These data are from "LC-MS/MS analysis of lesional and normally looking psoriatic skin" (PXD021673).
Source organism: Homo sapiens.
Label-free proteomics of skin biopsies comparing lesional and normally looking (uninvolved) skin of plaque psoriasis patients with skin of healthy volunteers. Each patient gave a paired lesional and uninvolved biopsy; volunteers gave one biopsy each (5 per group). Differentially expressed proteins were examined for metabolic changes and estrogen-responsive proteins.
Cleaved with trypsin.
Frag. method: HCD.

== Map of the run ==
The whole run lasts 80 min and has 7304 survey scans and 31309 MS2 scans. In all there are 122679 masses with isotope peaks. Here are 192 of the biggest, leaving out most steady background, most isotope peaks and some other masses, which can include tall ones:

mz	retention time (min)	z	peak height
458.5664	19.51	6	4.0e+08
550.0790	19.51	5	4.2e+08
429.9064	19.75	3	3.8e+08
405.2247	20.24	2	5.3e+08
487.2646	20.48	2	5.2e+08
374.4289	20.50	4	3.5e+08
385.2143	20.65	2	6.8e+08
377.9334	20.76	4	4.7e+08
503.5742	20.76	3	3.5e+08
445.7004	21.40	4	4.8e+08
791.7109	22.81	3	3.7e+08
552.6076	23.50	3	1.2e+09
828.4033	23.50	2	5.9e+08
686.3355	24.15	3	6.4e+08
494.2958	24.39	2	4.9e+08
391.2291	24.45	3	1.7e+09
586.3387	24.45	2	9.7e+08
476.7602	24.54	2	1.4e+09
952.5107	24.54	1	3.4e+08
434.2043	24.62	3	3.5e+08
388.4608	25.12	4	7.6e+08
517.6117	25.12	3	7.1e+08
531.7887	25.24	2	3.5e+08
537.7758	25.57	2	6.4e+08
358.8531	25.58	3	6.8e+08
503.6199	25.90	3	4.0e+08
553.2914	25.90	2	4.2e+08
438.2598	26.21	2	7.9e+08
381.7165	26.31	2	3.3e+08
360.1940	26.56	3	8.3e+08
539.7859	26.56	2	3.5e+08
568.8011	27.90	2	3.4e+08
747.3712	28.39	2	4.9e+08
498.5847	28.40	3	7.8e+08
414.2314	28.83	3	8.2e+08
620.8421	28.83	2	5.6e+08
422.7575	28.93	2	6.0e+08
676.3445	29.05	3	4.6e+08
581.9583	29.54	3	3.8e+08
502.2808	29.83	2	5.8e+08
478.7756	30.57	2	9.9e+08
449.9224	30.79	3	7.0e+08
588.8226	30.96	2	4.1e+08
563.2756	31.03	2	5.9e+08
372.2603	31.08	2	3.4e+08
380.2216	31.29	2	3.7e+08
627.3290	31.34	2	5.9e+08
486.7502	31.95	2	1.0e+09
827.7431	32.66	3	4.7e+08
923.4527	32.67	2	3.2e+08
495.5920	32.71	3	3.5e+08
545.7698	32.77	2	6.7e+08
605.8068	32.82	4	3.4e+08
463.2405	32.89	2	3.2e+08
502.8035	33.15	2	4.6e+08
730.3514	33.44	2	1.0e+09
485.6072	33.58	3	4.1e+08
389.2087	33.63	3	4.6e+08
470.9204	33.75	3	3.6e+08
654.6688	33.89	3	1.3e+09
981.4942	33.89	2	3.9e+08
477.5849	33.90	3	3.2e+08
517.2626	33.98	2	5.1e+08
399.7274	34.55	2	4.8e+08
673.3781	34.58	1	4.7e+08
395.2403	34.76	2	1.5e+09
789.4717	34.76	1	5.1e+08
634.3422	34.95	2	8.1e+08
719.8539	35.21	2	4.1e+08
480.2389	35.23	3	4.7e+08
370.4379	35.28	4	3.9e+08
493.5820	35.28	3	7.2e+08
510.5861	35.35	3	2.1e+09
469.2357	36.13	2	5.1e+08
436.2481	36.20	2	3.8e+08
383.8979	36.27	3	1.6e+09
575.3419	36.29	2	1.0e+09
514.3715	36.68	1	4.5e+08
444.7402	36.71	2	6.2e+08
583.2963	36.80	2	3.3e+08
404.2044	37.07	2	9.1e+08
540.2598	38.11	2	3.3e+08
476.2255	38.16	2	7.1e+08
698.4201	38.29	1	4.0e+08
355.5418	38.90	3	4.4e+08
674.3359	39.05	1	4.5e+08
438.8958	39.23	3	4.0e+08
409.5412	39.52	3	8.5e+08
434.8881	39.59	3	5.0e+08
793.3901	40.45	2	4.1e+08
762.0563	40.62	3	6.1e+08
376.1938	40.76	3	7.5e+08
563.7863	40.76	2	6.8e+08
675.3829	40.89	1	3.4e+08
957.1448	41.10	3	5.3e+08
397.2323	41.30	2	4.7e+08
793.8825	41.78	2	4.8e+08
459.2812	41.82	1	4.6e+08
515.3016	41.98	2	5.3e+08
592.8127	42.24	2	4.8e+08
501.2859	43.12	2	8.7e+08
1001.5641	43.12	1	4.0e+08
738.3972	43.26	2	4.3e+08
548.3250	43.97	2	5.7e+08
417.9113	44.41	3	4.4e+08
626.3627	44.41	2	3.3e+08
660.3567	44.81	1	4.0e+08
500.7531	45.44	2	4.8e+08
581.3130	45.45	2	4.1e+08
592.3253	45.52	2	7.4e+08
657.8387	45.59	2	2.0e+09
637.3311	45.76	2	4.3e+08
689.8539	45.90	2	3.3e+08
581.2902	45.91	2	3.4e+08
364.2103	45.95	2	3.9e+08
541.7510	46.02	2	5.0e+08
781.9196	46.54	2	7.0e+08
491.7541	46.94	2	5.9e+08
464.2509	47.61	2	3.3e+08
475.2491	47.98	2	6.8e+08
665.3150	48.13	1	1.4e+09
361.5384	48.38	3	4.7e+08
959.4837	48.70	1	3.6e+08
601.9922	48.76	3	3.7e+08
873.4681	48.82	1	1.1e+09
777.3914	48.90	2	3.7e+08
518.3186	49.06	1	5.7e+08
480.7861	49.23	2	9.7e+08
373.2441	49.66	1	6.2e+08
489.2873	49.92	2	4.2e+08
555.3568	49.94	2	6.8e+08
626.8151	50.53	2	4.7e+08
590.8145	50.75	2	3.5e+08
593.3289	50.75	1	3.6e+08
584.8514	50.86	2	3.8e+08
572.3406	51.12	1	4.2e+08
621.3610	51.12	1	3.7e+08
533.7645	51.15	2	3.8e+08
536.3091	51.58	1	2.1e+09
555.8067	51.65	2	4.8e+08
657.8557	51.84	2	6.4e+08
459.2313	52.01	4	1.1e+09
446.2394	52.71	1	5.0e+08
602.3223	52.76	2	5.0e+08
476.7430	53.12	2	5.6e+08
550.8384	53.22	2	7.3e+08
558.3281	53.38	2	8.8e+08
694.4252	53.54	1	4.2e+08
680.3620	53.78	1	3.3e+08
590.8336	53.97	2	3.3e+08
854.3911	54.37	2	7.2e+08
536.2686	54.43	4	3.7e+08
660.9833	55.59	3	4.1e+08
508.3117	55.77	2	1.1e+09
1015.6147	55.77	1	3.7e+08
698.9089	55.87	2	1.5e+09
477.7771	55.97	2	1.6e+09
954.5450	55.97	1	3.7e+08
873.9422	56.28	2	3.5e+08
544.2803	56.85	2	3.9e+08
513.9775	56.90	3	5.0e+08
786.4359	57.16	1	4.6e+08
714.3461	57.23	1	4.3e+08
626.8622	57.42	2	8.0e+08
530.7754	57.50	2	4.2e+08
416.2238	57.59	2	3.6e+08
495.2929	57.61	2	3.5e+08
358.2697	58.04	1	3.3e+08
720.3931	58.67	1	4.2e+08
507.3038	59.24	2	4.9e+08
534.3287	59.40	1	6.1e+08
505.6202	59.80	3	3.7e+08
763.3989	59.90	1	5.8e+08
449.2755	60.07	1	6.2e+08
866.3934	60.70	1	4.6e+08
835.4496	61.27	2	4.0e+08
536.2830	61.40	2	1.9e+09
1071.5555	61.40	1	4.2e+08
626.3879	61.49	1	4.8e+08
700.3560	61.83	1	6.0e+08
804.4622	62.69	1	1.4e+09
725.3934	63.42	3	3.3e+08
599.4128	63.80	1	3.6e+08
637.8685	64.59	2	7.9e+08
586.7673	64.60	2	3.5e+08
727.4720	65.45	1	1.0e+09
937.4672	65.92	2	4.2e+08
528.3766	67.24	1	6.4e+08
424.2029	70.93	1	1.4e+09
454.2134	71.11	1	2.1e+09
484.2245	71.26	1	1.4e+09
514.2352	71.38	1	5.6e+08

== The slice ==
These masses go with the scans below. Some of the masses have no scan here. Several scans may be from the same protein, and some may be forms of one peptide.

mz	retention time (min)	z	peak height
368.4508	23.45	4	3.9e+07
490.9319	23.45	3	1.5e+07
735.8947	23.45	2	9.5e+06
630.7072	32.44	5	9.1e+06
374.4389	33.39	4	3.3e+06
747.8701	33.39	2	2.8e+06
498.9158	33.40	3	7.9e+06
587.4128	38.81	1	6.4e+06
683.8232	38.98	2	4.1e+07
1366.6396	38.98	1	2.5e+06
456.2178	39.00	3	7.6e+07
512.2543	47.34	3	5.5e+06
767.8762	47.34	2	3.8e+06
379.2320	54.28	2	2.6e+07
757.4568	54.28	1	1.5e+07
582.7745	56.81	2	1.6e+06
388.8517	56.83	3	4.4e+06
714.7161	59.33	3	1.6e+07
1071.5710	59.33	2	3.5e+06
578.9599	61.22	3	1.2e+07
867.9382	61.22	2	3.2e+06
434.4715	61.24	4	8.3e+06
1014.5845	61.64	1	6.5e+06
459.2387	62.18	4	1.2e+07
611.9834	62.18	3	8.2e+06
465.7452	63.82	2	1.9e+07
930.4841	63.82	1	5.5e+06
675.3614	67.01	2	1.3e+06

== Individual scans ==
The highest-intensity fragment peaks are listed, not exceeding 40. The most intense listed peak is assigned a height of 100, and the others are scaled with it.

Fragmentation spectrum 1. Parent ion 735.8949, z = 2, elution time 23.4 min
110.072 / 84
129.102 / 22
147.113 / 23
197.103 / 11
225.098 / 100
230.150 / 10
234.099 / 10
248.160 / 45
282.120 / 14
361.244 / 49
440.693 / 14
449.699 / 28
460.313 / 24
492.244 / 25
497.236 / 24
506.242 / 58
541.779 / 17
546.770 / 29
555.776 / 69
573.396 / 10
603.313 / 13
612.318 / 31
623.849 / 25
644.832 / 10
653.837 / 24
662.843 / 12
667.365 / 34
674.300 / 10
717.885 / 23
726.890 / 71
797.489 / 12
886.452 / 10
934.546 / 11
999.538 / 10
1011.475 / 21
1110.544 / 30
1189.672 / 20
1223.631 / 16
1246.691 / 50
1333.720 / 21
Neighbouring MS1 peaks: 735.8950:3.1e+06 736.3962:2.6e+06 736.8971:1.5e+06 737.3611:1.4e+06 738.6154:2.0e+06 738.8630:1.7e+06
Proposed peptide: HSGPGTHSHLVLTK (very strong)
Peak identities: 110.07 immonium H, 129.10 y1-18, 147.11 y1, 197.10 a2, 225.10 b2, 230.15 y2-18, 248.16 y2, 282.12 b3, 361.24 y3, 440.69 b9-18^2, 449.70 b9^2, 460.31 y4, 497.24 b10-18^2, 506.24 b10^2, 546.77 b11-18^2, 555.78 b11^2, 573.40 y5, 603.31 b12-18^2, 612.32 b12^2, 623.85 y12^2, 653.84 b13-18^2, 662.84 b13^2, 667.37 y13^2, 674.30 b7, 726.89 p-18^2, 797.49 y7, 934.55 y8, 1011.48 b10, 1110.54 b11, 1189.67 y11, 1223.63 b12, 1246.69 y12, 1333.72 y13

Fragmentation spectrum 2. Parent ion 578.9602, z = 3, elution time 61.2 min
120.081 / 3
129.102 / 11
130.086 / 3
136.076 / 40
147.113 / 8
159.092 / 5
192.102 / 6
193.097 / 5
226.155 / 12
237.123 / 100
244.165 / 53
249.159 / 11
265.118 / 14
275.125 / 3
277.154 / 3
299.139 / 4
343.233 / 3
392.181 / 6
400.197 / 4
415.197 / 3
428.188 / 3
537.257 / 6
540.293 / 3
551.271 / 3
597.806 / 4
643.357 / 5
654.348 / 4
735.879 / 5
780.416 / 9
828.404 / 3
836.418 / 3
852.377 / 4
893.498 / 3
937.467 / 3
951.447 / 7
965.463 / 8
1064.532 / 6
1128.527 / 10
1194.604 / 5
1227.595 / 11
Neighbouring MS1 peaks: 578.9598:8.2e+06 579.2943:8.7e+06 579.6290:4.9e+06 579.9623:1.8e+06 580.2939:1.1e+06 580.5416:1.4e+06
Proposed peptide: TYYLDWIHHYVPK (very strong)
Peak identities: 129.10 y1-18, 130.09 y1-17, 136.08 immonium Y, 147.11 y1, 159.09 immonium W, 226.16 y2-18, 237.12 a2, 244.17 y2, 249.16 internal-YL-28, 265.12 b2, 275.13 internal-HH, 277.15 internal-YL, 343.23 y3, 392.18 internal-YLD, 400.20 internal-HYV, 415.20 internal-LDW, 537.26 internal-HHYV, 540.29 y8^2, 551.27 internal-IHHY, 597.81 y9^2, 643.36 y5, 654.35 y10^2, 735.88 y11^2, 780.42 y6, 893.50 y7, 1194.60 y9

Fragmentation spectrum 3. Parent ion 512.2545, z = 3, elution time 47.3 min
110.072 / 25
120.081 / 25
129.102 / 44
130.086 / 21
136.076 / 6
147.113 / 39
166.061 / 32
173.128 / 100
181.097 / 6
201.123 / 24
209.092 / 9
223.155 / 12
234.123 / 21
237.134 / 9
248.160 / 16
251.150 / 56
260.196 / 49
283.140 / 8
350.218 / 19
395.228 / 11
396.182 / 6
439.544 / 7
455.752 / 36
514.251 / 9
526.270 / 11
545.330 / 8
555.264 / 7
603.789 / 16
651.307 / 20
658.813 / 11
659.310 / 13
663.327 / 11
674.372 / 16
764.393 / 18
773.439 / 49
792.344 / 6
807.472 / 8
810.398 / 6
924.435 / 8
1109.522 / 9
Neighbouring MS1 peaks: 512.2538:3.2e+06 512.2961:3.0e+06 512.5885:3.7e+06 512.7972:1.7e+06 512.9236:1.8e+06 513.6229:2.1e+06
Proposed peptide: TVQPGQNFHMFTK (very strong)
Peak identities: 110.07 immonium H, 120.08 immonium F, 129.10 y1-18, 130.09 y1-17, 147.11 y1, 173.13 a2, 201.12 b2, 248.16 y2, 283.14 internal-QPG, 395.23 y3, 526.27 y4, 555.26 y9^2, 603.79 y10^2, 658.81 y11-18^2, 659.31 y11-17^2, 663.33 y5, 810.40 y6, 924.44 y7, 1109.52 y9

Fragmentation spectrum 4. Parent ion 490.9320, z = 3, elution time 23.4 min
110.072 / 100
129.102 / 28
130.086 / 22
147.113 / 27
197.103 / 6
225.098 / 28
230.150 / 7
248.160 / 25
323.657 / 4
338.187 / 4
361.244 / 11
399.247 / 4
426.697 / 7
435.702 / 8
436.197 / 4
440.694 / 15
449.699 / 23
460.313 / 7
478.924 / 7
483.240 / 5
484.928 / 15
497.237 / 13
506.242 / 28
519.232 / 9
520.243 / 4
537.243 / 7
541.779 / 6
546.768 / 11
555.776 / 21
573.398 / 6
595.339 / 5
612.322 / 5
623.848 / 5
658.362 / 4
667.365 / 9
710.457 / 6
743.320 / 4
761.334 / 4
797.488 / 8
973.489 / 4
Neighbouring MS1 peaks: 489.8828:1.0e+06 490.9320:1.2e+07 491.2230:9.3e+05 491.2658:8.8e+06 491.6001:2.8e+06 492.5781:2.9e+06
Same neutral mass as scan 1, in a different charge state and at about the same time. Recurring here: that scan's y1, y2, y3, y4, y5, y7, y12^2 and y13^2.
Proposed peptide: HSGPGTHSHLVLTK (very strong)
Peak identities: 110.07 immonium H, 129.10 y1-18, 130.09 y1-17, 147.11 y1, 197.10 a2, 225.10 b2, 230.15 y2-18, 248.16 y2, 361.24 y3, 399.25 y7^2, 436.20 b5, 440.69 b9-18^2, 449.70 b9^2, 460.31 y4, 484.93 p-18^3, 497.24 b10-18^2, 506.24 b10^2, 519.23 b6-18, 537.24 b6, 546.77 b11-18^2, 555.78 b11^2, 573.40 y5, 595.34 y11^2, 612.32 b12^2, 623.85 y12^2, 658.36 y13-18^2, 667.37 y13^2, 710.46 y6, 743.32 b8-18, 761.33 b8, 797.49 y7

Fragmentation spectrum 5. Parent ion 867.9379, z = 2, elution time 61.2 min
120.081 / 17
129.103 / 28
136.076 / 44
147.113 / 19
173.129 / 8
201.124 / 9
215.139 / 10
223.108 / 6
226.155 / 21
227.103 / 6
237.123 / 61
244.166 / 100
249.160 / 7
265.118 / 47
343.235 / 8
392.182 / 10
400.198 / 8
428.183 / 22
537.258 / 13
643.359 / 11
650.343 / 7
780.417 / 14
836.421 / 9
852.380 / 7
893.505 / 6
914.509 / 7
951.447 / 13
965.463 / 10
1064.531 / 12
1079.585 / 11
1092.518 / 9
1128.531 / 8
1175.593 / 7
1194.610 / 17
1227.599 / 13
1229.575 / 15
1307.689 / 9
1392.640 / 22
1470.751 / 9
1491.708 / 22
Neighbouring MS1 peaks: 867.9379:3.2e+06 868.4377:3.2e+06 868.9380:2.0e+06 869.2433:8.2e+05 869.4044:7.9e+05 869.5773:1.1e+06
The same neutral mass as scan 2, in a different charge state and at about the same time. The peaks in common include scan 2's b2, y1, y2, y3, y5, y6, y7 and y9.
Proposed peptide: TYYLDWIHHYVPK (very strong)
Peak identities: 129.10 y1-18, 136.08 immonium Y, 147.11 y1, 226.16 y2-18, 237.12 a2, 244.17 y2, 265.12 b2, 343.24 y3, 392.18 internal-YLD, 400.20 internal-HYV, 428.18 b3, 537.26 internal-HHYV, 643.36 y5, 780.42 y6, 893.51 y7, 1079.59 y8, 1092.52 b8, 1194.61 y9, 1229.58 b9, 1307.69 y10, 1392.64 b10, 1470.75 y11, 1491.71 b11

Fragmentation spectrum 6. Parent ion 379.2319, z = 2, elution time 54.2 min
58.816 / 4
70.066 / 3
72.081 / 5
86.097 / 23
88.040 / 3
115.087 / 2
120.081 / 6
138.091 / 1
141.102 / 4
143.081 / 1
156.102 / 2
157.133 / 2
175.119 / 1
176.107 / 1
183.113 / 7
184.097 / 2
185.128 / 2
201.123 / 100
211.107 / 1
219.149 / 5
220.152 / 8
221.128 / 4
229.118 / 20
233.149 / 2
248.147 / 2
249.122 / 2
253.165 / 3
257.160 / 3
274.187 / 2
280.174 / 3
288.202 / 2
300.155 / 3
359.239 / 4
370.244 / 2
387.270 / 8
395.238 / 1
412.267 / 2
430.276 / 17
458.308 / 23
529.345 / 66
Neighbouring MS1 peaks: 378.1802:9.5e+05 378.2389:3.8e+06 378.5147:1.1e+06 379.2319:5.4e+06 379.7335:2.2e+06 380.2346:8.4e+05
Proposed peptide: DLAALRV (strong)
Peak identities: 72.08 immonium V, 86.10 immonium L/I, 88.04 a1, 115.09 internal-AA-28, 143.08 internal-AA, 157.13 internal-LA-28, 185.13 internal-LA, 201.12 a2, 211.11 b2-18, 229.12 b2, 257.16 y2-17, 274.19 y2, 300.16 b3, 370.24 y3-17, 387.27 y3, 412.27 internal-AALR, 458.31 y4, 529.35 y5

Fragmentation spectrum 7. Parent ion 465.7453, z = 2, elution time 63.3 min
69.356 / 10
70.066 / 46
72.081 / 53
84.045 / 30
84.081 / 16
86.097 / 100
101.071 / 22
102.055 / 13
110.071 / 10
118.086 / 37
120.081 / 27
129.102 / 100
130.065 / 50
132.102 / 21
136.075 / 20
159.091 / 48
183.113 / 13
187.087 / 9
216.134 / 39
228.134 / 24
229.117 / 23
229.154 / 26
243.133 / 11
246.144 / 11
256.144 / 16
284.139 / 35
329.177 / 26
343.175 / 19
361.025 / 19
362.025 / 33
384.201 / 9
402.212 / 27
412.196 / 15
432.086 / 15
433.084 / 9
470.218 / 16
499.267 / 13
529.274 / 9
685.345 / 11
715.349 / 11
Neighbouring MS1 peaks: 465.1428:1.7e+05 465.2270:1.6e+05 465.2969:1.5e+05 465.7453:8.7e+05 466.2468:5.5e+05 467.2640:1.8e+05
Proposed peptide: SKWPWQV (very strong)
Peak identities: 70.07 immonium P, 72.08 immonium V, 84.05 immonium Q-17, 84.08 immonium K-17, 101.07 immonium Q, 118.09 y1, 159.09 immonium W, 216.13 b2, 228.13 y2-18, 229.12 y2-17, 246.14 y2, 343.18 b5^2, 384.20 b3-18, 402.21 b3, 412.20 internal-PWQ, 470.22 internal-WPW, 499.27 b4, 529.27 y4, 685.35 b5, 715.35 y5

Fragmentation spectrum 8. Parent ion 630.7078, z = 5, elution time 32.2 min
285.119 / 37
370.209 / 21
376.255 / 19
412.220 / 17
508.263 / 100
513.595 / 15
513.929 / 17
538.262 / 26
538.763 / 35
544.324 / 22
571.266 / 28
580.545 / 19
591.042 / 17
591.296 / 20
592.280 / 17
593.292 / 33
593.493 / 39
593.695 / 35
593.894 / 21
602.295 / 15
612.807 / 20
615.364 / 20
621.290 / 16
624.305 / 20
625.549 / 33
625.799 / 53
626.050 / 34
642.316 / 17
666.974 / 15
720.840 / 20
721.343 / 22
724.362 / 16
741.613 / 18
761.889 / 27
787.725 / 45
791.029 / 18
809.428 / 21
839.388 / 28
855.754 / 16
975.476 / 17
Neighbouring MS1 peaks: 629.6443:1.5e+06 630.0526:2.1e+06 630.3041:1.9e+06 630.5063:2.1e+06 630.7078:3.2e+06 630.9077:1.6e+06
Proposed peptide: unknown

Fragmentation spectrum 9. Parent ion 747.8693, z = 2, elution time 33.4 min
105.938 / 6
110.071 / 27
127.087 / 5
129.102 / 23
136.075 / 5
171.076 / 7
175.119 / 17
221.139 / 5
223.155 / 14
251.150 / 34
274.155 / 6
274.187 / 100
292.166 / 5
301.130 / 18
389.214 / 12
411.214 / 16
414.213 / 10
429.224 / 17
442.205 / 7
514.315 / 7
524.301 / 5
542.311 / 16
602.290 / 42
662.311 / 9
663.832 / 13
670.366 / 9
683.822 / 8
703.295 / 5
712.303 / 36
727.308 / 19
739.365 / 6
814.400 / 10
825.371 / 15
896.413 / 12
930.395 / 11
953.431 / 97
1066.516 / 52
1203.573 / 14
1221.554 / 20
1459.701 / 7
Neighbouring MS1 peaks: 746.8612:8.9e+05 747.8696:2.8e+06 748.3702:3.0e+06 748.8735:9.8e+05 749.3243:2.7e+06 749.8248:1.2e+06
Proposed peptide: KYHLGAYTGDDVR (very strong)
Peak identities: 110.07 immonium H, 136.08 immonium Y, 175.12 y1, 223.16 internal-HL-28, 251.15 internal-HL, 274.16 b2-18, 274.19 y2, 292.17 b2, 301.13 internal-YH, 389.21 y3, 411.21 b3-18, 414.21 internal-YHL, 429.22 b3, 514.32 a4, 524.30 b4-18, 542.31 b4, 602.29 y11^2, 662.31 y6, 670.37 b6, 683.82 y12^2, 825.37 y7, 896.41 y8, 953.43 y9, 1066.52 y10, 1203.57 y11, 1221.55 b11

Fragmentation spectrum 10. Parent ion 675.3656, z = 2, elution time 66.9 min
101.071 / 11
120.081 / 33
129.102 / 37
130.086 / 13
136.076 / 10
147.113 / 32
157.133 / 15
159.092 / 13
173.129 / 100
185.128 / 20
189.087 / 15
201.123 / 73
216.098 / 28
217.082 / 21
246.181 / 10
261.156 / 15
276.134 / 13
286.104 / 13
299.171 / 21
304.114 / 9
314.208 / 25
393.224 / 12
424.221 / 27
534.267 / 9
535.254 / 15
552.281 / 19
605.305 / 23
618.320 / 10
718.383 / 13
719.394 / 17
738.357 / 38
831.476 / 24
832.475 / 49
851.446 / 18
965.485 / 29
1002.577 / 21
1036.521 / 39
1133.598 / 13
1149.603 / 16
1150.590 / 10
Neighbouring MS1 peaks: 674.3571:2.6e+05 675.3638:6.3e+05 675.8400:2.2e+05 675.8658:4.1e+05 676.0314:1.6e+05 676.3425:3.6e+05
Proposed peptide: SLLANLWQYNK (very strong)
Peak identities: 101.07 immonium Q, 129.10 y1-18, 130.09 y1-17, 136.08 immonium Y, 147.11 y1, 157.13 internal-LA-28, 159.09 immonium W, 173.13 a2, 185.13 internal-LA, 201.12 b2, 261.16 y2, 299.17 internal-LAN, 314.21 b3, 424.22 y3, 534.27 y4-18, 535.25 y4-17, 552.28 y4, 738.36 y5, 851.45 y6, 965.49 y7, 1036.52 y8, 1149.60 y9

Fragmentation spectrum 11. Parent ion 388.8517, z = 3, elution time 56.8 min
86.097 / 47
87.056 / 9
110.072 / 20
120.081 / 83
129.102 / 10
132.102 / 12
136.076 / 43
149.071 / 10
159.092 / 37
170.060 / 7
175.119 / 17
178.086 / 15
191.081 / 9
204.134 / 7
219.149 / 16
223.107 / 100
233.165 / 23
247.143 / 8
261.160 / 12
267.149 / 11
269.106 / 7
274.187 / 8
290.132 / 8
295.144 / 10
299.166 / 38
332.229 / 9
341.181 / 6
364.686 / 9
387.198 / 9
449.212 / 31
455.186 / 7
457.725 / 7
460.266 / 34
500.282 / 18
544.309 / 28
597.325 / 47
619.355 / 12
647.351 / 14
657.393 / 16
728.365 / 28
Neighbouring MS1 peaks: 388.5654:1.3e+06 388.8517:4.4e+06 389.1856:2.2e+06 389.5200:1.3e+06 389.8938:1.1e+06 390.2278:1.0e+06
Proposed peptide: SYWMHWVR (very strong)
Peak identities: 110.07 immonium H, 136.08 immonium Y, 159.09 immonium W, 175.12 y1, 223.11 a2, 269.11 internal-MH, 274.19 y2, 299.17 y4^2, 364.69 y5^2, 449.21 y6-17^2, 455.19 internal-WMH, 457.73 y6^2, 460.27 y3, 597.33 y4, 728.37 y5

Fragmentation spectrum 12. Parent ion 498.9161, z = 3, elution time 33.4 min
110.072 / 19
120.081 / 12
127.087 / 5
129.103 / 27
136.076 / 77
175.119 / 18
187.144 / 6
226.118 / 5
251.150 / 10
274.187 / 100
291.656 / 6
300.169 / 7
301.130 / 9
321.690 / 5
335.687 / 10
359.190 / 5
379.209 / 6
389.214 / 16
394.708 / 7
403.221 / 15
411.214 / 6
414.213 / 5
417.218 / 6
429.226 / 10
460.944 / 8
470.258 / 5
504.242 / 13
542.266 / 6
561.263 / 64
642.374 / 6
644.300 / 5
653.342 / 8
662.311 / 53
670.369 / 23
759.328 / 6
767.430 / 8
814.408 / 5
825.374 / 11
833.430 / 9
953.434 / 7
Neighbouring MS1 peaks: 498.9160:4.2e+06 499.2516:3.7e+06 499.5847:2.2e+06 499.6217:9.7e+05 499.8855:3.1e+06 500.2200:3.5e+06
The same neutral mass as scan 9, in a different charge state and at about the same time. The peaks in common include scan 9's b3, b6, y1, y2, y3, y6, y7 and y9.
Proposed peptide: KYHLGAYTGDDVR (very strong)
Peak identities: 110.07 immonium H, 136.08 immonium Y, 175.12 y1, 251.15 internal-HL, 274.19 y2, 291.66 b5-17^2, 300.17 b5^2, 301.13 internal-YH, 335.69 b6^2, 379.21 internal-HLGA, 389.21 y3, 411.21 b3-18, 414.21 internal-YHL, 417.22 b7^2, 429.23 b3, 504.24 y4, 561.26 y5, 642.37 a6, 644.30 y6-18, 653.34 b6-17, 662.31 y6, 670.37 b6, 825.37 y7, 833.43 b7, 953.43 y9

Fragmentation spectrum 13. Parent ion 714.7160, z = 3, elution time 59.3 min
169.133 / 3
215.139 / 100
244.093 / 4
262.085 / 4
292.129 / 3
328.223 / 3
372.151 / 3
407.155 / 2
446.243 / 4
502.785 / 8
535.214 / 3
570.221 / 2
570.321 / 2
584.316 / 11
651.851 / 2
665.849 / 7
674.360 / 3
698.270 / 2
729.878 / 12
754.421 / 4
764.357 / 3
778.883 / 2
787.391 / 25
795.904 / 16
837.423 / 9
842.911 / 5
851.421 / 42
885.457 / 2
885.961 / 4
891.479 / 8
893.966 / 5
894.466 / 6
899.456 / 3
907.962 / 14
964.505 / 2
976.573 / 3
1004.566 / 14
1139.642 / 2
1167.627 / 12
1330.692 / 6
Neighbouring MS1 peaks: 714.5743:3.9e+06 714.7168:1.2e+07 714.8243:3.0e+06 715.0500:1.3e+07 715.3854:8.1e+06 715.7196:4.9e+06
Proposed peptide: VQLREQHLYYQDQLLPV (very strong)
Peak identities: 215.14 y2, 244.09 internal-QD, 292.13 internal-YQ, 328.22 y3, 372.15 internal-QDQ, 407.16 internal-YQD, 446.24 b7^2, 502.79 b8^2, 535.21 internal-YQDQ, 570.22 internal-YYQD, 584.32 b9^2, 665.85 b10^2, 729.88 b11^2, 754.42 b6, 778.88 b12-17^2, 787.39 b12^2, 842.91 b13-17^2, 851.42 b13^2, 891.48 b7, 899.46 b14-17^2, 907.96 b14^2, 964.51 b15^2, 976.57 a8, 1004.57 b8, 1167.63 b9, 1330.69 b10

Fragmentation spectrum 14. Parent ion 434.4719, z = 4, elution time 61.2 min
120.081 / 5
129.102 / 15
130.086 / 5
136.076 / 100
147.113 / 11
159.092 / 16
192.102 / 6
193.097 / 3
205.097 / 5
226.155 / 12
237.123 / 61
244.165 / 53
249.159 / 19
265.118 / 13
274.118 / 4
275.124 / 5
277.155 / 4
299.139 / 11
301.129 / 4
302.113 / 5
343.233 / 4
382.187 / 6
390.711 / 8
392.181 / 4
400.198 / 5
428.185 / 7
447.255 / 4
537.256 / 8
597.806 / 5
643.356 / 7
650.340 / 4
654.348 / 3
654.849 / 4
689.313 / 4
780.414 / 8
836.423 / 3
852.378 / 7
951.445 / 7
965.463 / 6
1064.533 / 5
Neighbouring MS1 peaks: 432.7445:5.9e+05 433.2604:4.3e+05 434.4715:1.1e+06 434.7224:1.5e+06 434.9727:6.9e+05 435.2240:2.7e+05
The same neutral mass as scan 2, at another charge and at about the same time. The peaks in common include that scan's b2, y1, y2, y3, y5, y6, y9^2 and y10^2.
Proposed peptide: TYYLDWIHHYVPK (very strong)
Peak identities: 129.10 y1-18, 130.09 y1-17, 136.08 immonium Y, 147.11 y1, 159.09 immonium W, 226.16 y2-18, 237.12 a2, 244.17 y2, 249.16 internal-YL-28, 265.12 b2, 274.12 internal-DW-28, 275.12 internal-HH, 277.16 internal-YL, 301.13 internal-HY, 302.11 internal-DW, 343.23 y3, 390.71 y6^2, 392.18 internal-YLD, 400.20 internal-HYV, 428.19 b3, 447.26 y7^2, 537.26 internal-HHYV, 597.81 y9^2, 643.36 y5, 654.35 y10^2, 654.85 y10^2+i, 780.41 y6

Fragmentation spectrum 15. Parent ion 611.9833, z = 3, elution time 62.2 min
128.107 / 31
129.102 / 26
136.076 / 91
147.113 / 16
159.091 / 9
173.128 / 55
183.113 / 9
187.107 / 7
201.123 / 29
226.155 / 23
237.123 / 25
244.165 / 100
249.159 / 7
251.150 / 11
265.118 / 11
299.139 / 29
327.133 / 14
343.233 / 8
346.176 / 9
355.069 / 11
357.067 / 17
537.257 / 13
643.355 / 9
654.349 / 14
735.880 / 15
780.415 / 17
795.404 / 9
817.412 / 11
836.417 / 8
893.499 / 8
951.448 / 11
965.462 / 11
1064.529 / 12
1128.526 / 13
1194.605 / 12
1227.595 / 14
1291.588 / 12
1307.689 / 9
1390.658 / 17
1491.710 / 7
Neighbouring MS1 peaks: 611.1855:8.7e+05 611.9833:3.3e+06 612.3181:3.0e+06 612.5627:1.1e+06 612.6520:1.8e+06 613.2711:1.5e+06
Relative to scan 5, the neutral mass is about 99.07 Da heavier. Recurring here: that scan's y1, y2, y3, y5, y6, y7, y9 and y10. Shifted by that mass: scan 5's b10 to 1491.71 (b11 here).
Proposed peptide: VTYYLDWIHHYVPK (very strong)
Peak identities: 129.10 y1-18, 136.08 immonium Y, 147.11 y1, 159.09 immonium W, 173.13 a2, 183.11 b2-18, 201.12 b2, 226.16 y2-18, 237.12 internal-TY-28, 244.17 y2, 251.15 internal-IH, 265.12 internal-TY, 299.14 internal-YY-28, 327.13 internal-YY, 343.23 y3, 346.18 b3-18, 537.26 internal-HHYV, 643.36 y5, 654.35 y10^2, 735.88 y11^2, 780.42 y6, 817.41 y12^2, 893.50 y7, 1194.61 y9, 1307.69 y10, 1491.71 b11

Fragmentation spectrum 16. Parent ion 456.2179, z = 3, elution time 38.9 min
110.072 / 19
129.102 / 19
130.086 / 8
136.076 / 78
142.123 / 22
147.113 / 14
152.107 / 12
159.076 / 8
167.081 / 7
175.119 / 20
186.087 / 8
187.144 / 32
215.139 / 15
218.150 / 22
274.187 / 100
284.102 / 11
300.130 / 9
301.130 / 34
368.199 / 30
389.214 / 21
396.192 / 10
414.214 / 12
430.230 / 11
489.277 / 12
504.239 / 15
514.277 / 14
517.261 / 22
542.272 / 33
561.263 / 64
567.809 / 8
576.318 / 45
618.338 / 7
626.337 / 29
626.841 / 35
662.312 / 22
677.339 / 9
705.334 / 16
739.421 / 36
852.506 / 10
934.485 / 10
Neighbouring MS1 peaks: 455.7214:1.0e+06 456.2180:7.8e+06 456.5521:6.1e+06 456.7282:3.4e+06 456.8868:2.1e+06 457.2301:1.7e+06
Compared with scan 9, the neutral mass is about 128.09 Da lighter. The peaks in common include that scan's y1, y2, y3 and y6. Shifted by that mass: scan 9's b3 to 301.13 (b2 here), b4 to 414.21 (b3 here), b6 to 542.27 (b5 here).
Proposed peptide: YHLGAYTGDDVR (very strong)
Peak identities: 110.07 immonium H, 136.08 immonium Y, 159.08 internal-TG, 175.12 y1, 274.19 y2, 301.13 b2, 389.21 y3, 414.21 b3, 504.24 y4, 514.28 a5, 542.27 b5, 561.26 y5, 662.31 y6, 677.34 a6, 705.33 b6

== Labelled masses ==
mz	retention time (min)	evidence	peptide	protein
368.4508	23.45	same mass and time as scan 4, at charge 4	HSGPGTHSHLVLTK	OLFML1
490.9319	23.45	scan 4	HSGPGTHSHLVLTK	OLFML1
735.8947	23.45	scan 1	HSGPGTHSHLVLTK	OLFML1
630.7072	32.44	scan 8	unlabelled	-
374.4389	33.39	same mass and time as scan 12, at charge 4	KYHLGAYTGDDVR	TPSB2 (or a close relative)
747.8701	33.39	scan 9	KYHLGAYTGDDVR	TPSB2 (or a close relative)
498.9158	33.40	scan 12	KYHLGAYTGDDVR	TPSB2 (or a close relative)
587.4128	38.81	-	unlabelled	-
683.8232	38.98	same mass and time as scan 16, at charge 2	YHLGAYTGDDVR	TPSB2 (or a close relative)
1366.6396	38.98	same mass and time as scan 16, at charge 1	YHLGAYTGDDVR	TPSB2 (or a close relative)
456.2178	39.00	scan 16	YHLGAYTGDDVR	TPSB2 (or a close relative)
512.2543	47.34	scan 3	TVQPGQNFHMFTK	PSMA5
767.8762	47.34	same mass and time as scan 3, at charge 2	TVQPGQNFHMFTK	PSMA5
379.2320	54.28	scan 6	DLAALRV	TPSB2 (or a close relative)
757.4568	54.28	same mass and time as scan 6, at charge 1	DLAALRV	TPSB2 (or a close relative)
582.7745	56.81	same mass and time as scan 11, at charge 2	SYWMHWVR	IGHV3-74
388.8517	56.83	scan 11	SYWMHWVR	IGHV3-74
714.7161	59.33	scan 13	VQLREQHLYYQDQLLPV	TPSB2 (or a close relative)
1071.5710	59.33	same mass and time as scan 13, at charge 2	VQLREQHLYYQDQLLPV	TPSB2 (or a close relative)
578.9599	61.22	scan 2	TYYLDWIHHYVPK	TPSB2 (or a close relative)
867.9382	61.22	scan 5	TYYLDWIHHYVPK	TPSB2 (or a close relative)
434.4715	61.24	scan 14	TYYLDWIHHYVPK	TPSB2 (or a close relative)
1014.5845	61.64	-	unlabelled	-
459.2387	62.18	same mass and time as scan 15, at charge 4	VTYYLDWIHHYVPK	TPSB2 (or a close relative)
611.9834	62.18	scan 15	VTYYLDWIHHYVPK	TPSB2 (or a close relative)
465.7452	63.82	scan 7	SKWPWQV	TPSB2 (or a close relative)
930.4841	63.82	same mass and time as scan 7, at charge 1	SKWPWQV	TPSB2 (or a close relative)
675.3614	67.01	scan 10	SLLANLWQYNK	PKP3

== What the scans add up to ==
- Scans 2, 5, 6, 7, 9, 12, 13, 14, 15 and 16: 7 peptides of Tryptase beta-2 (TPSB2, P20231). These scans cover residues 40-46, 82-104, 191-203 and 260-273 of its 275 residues. Each could also come from a close relative.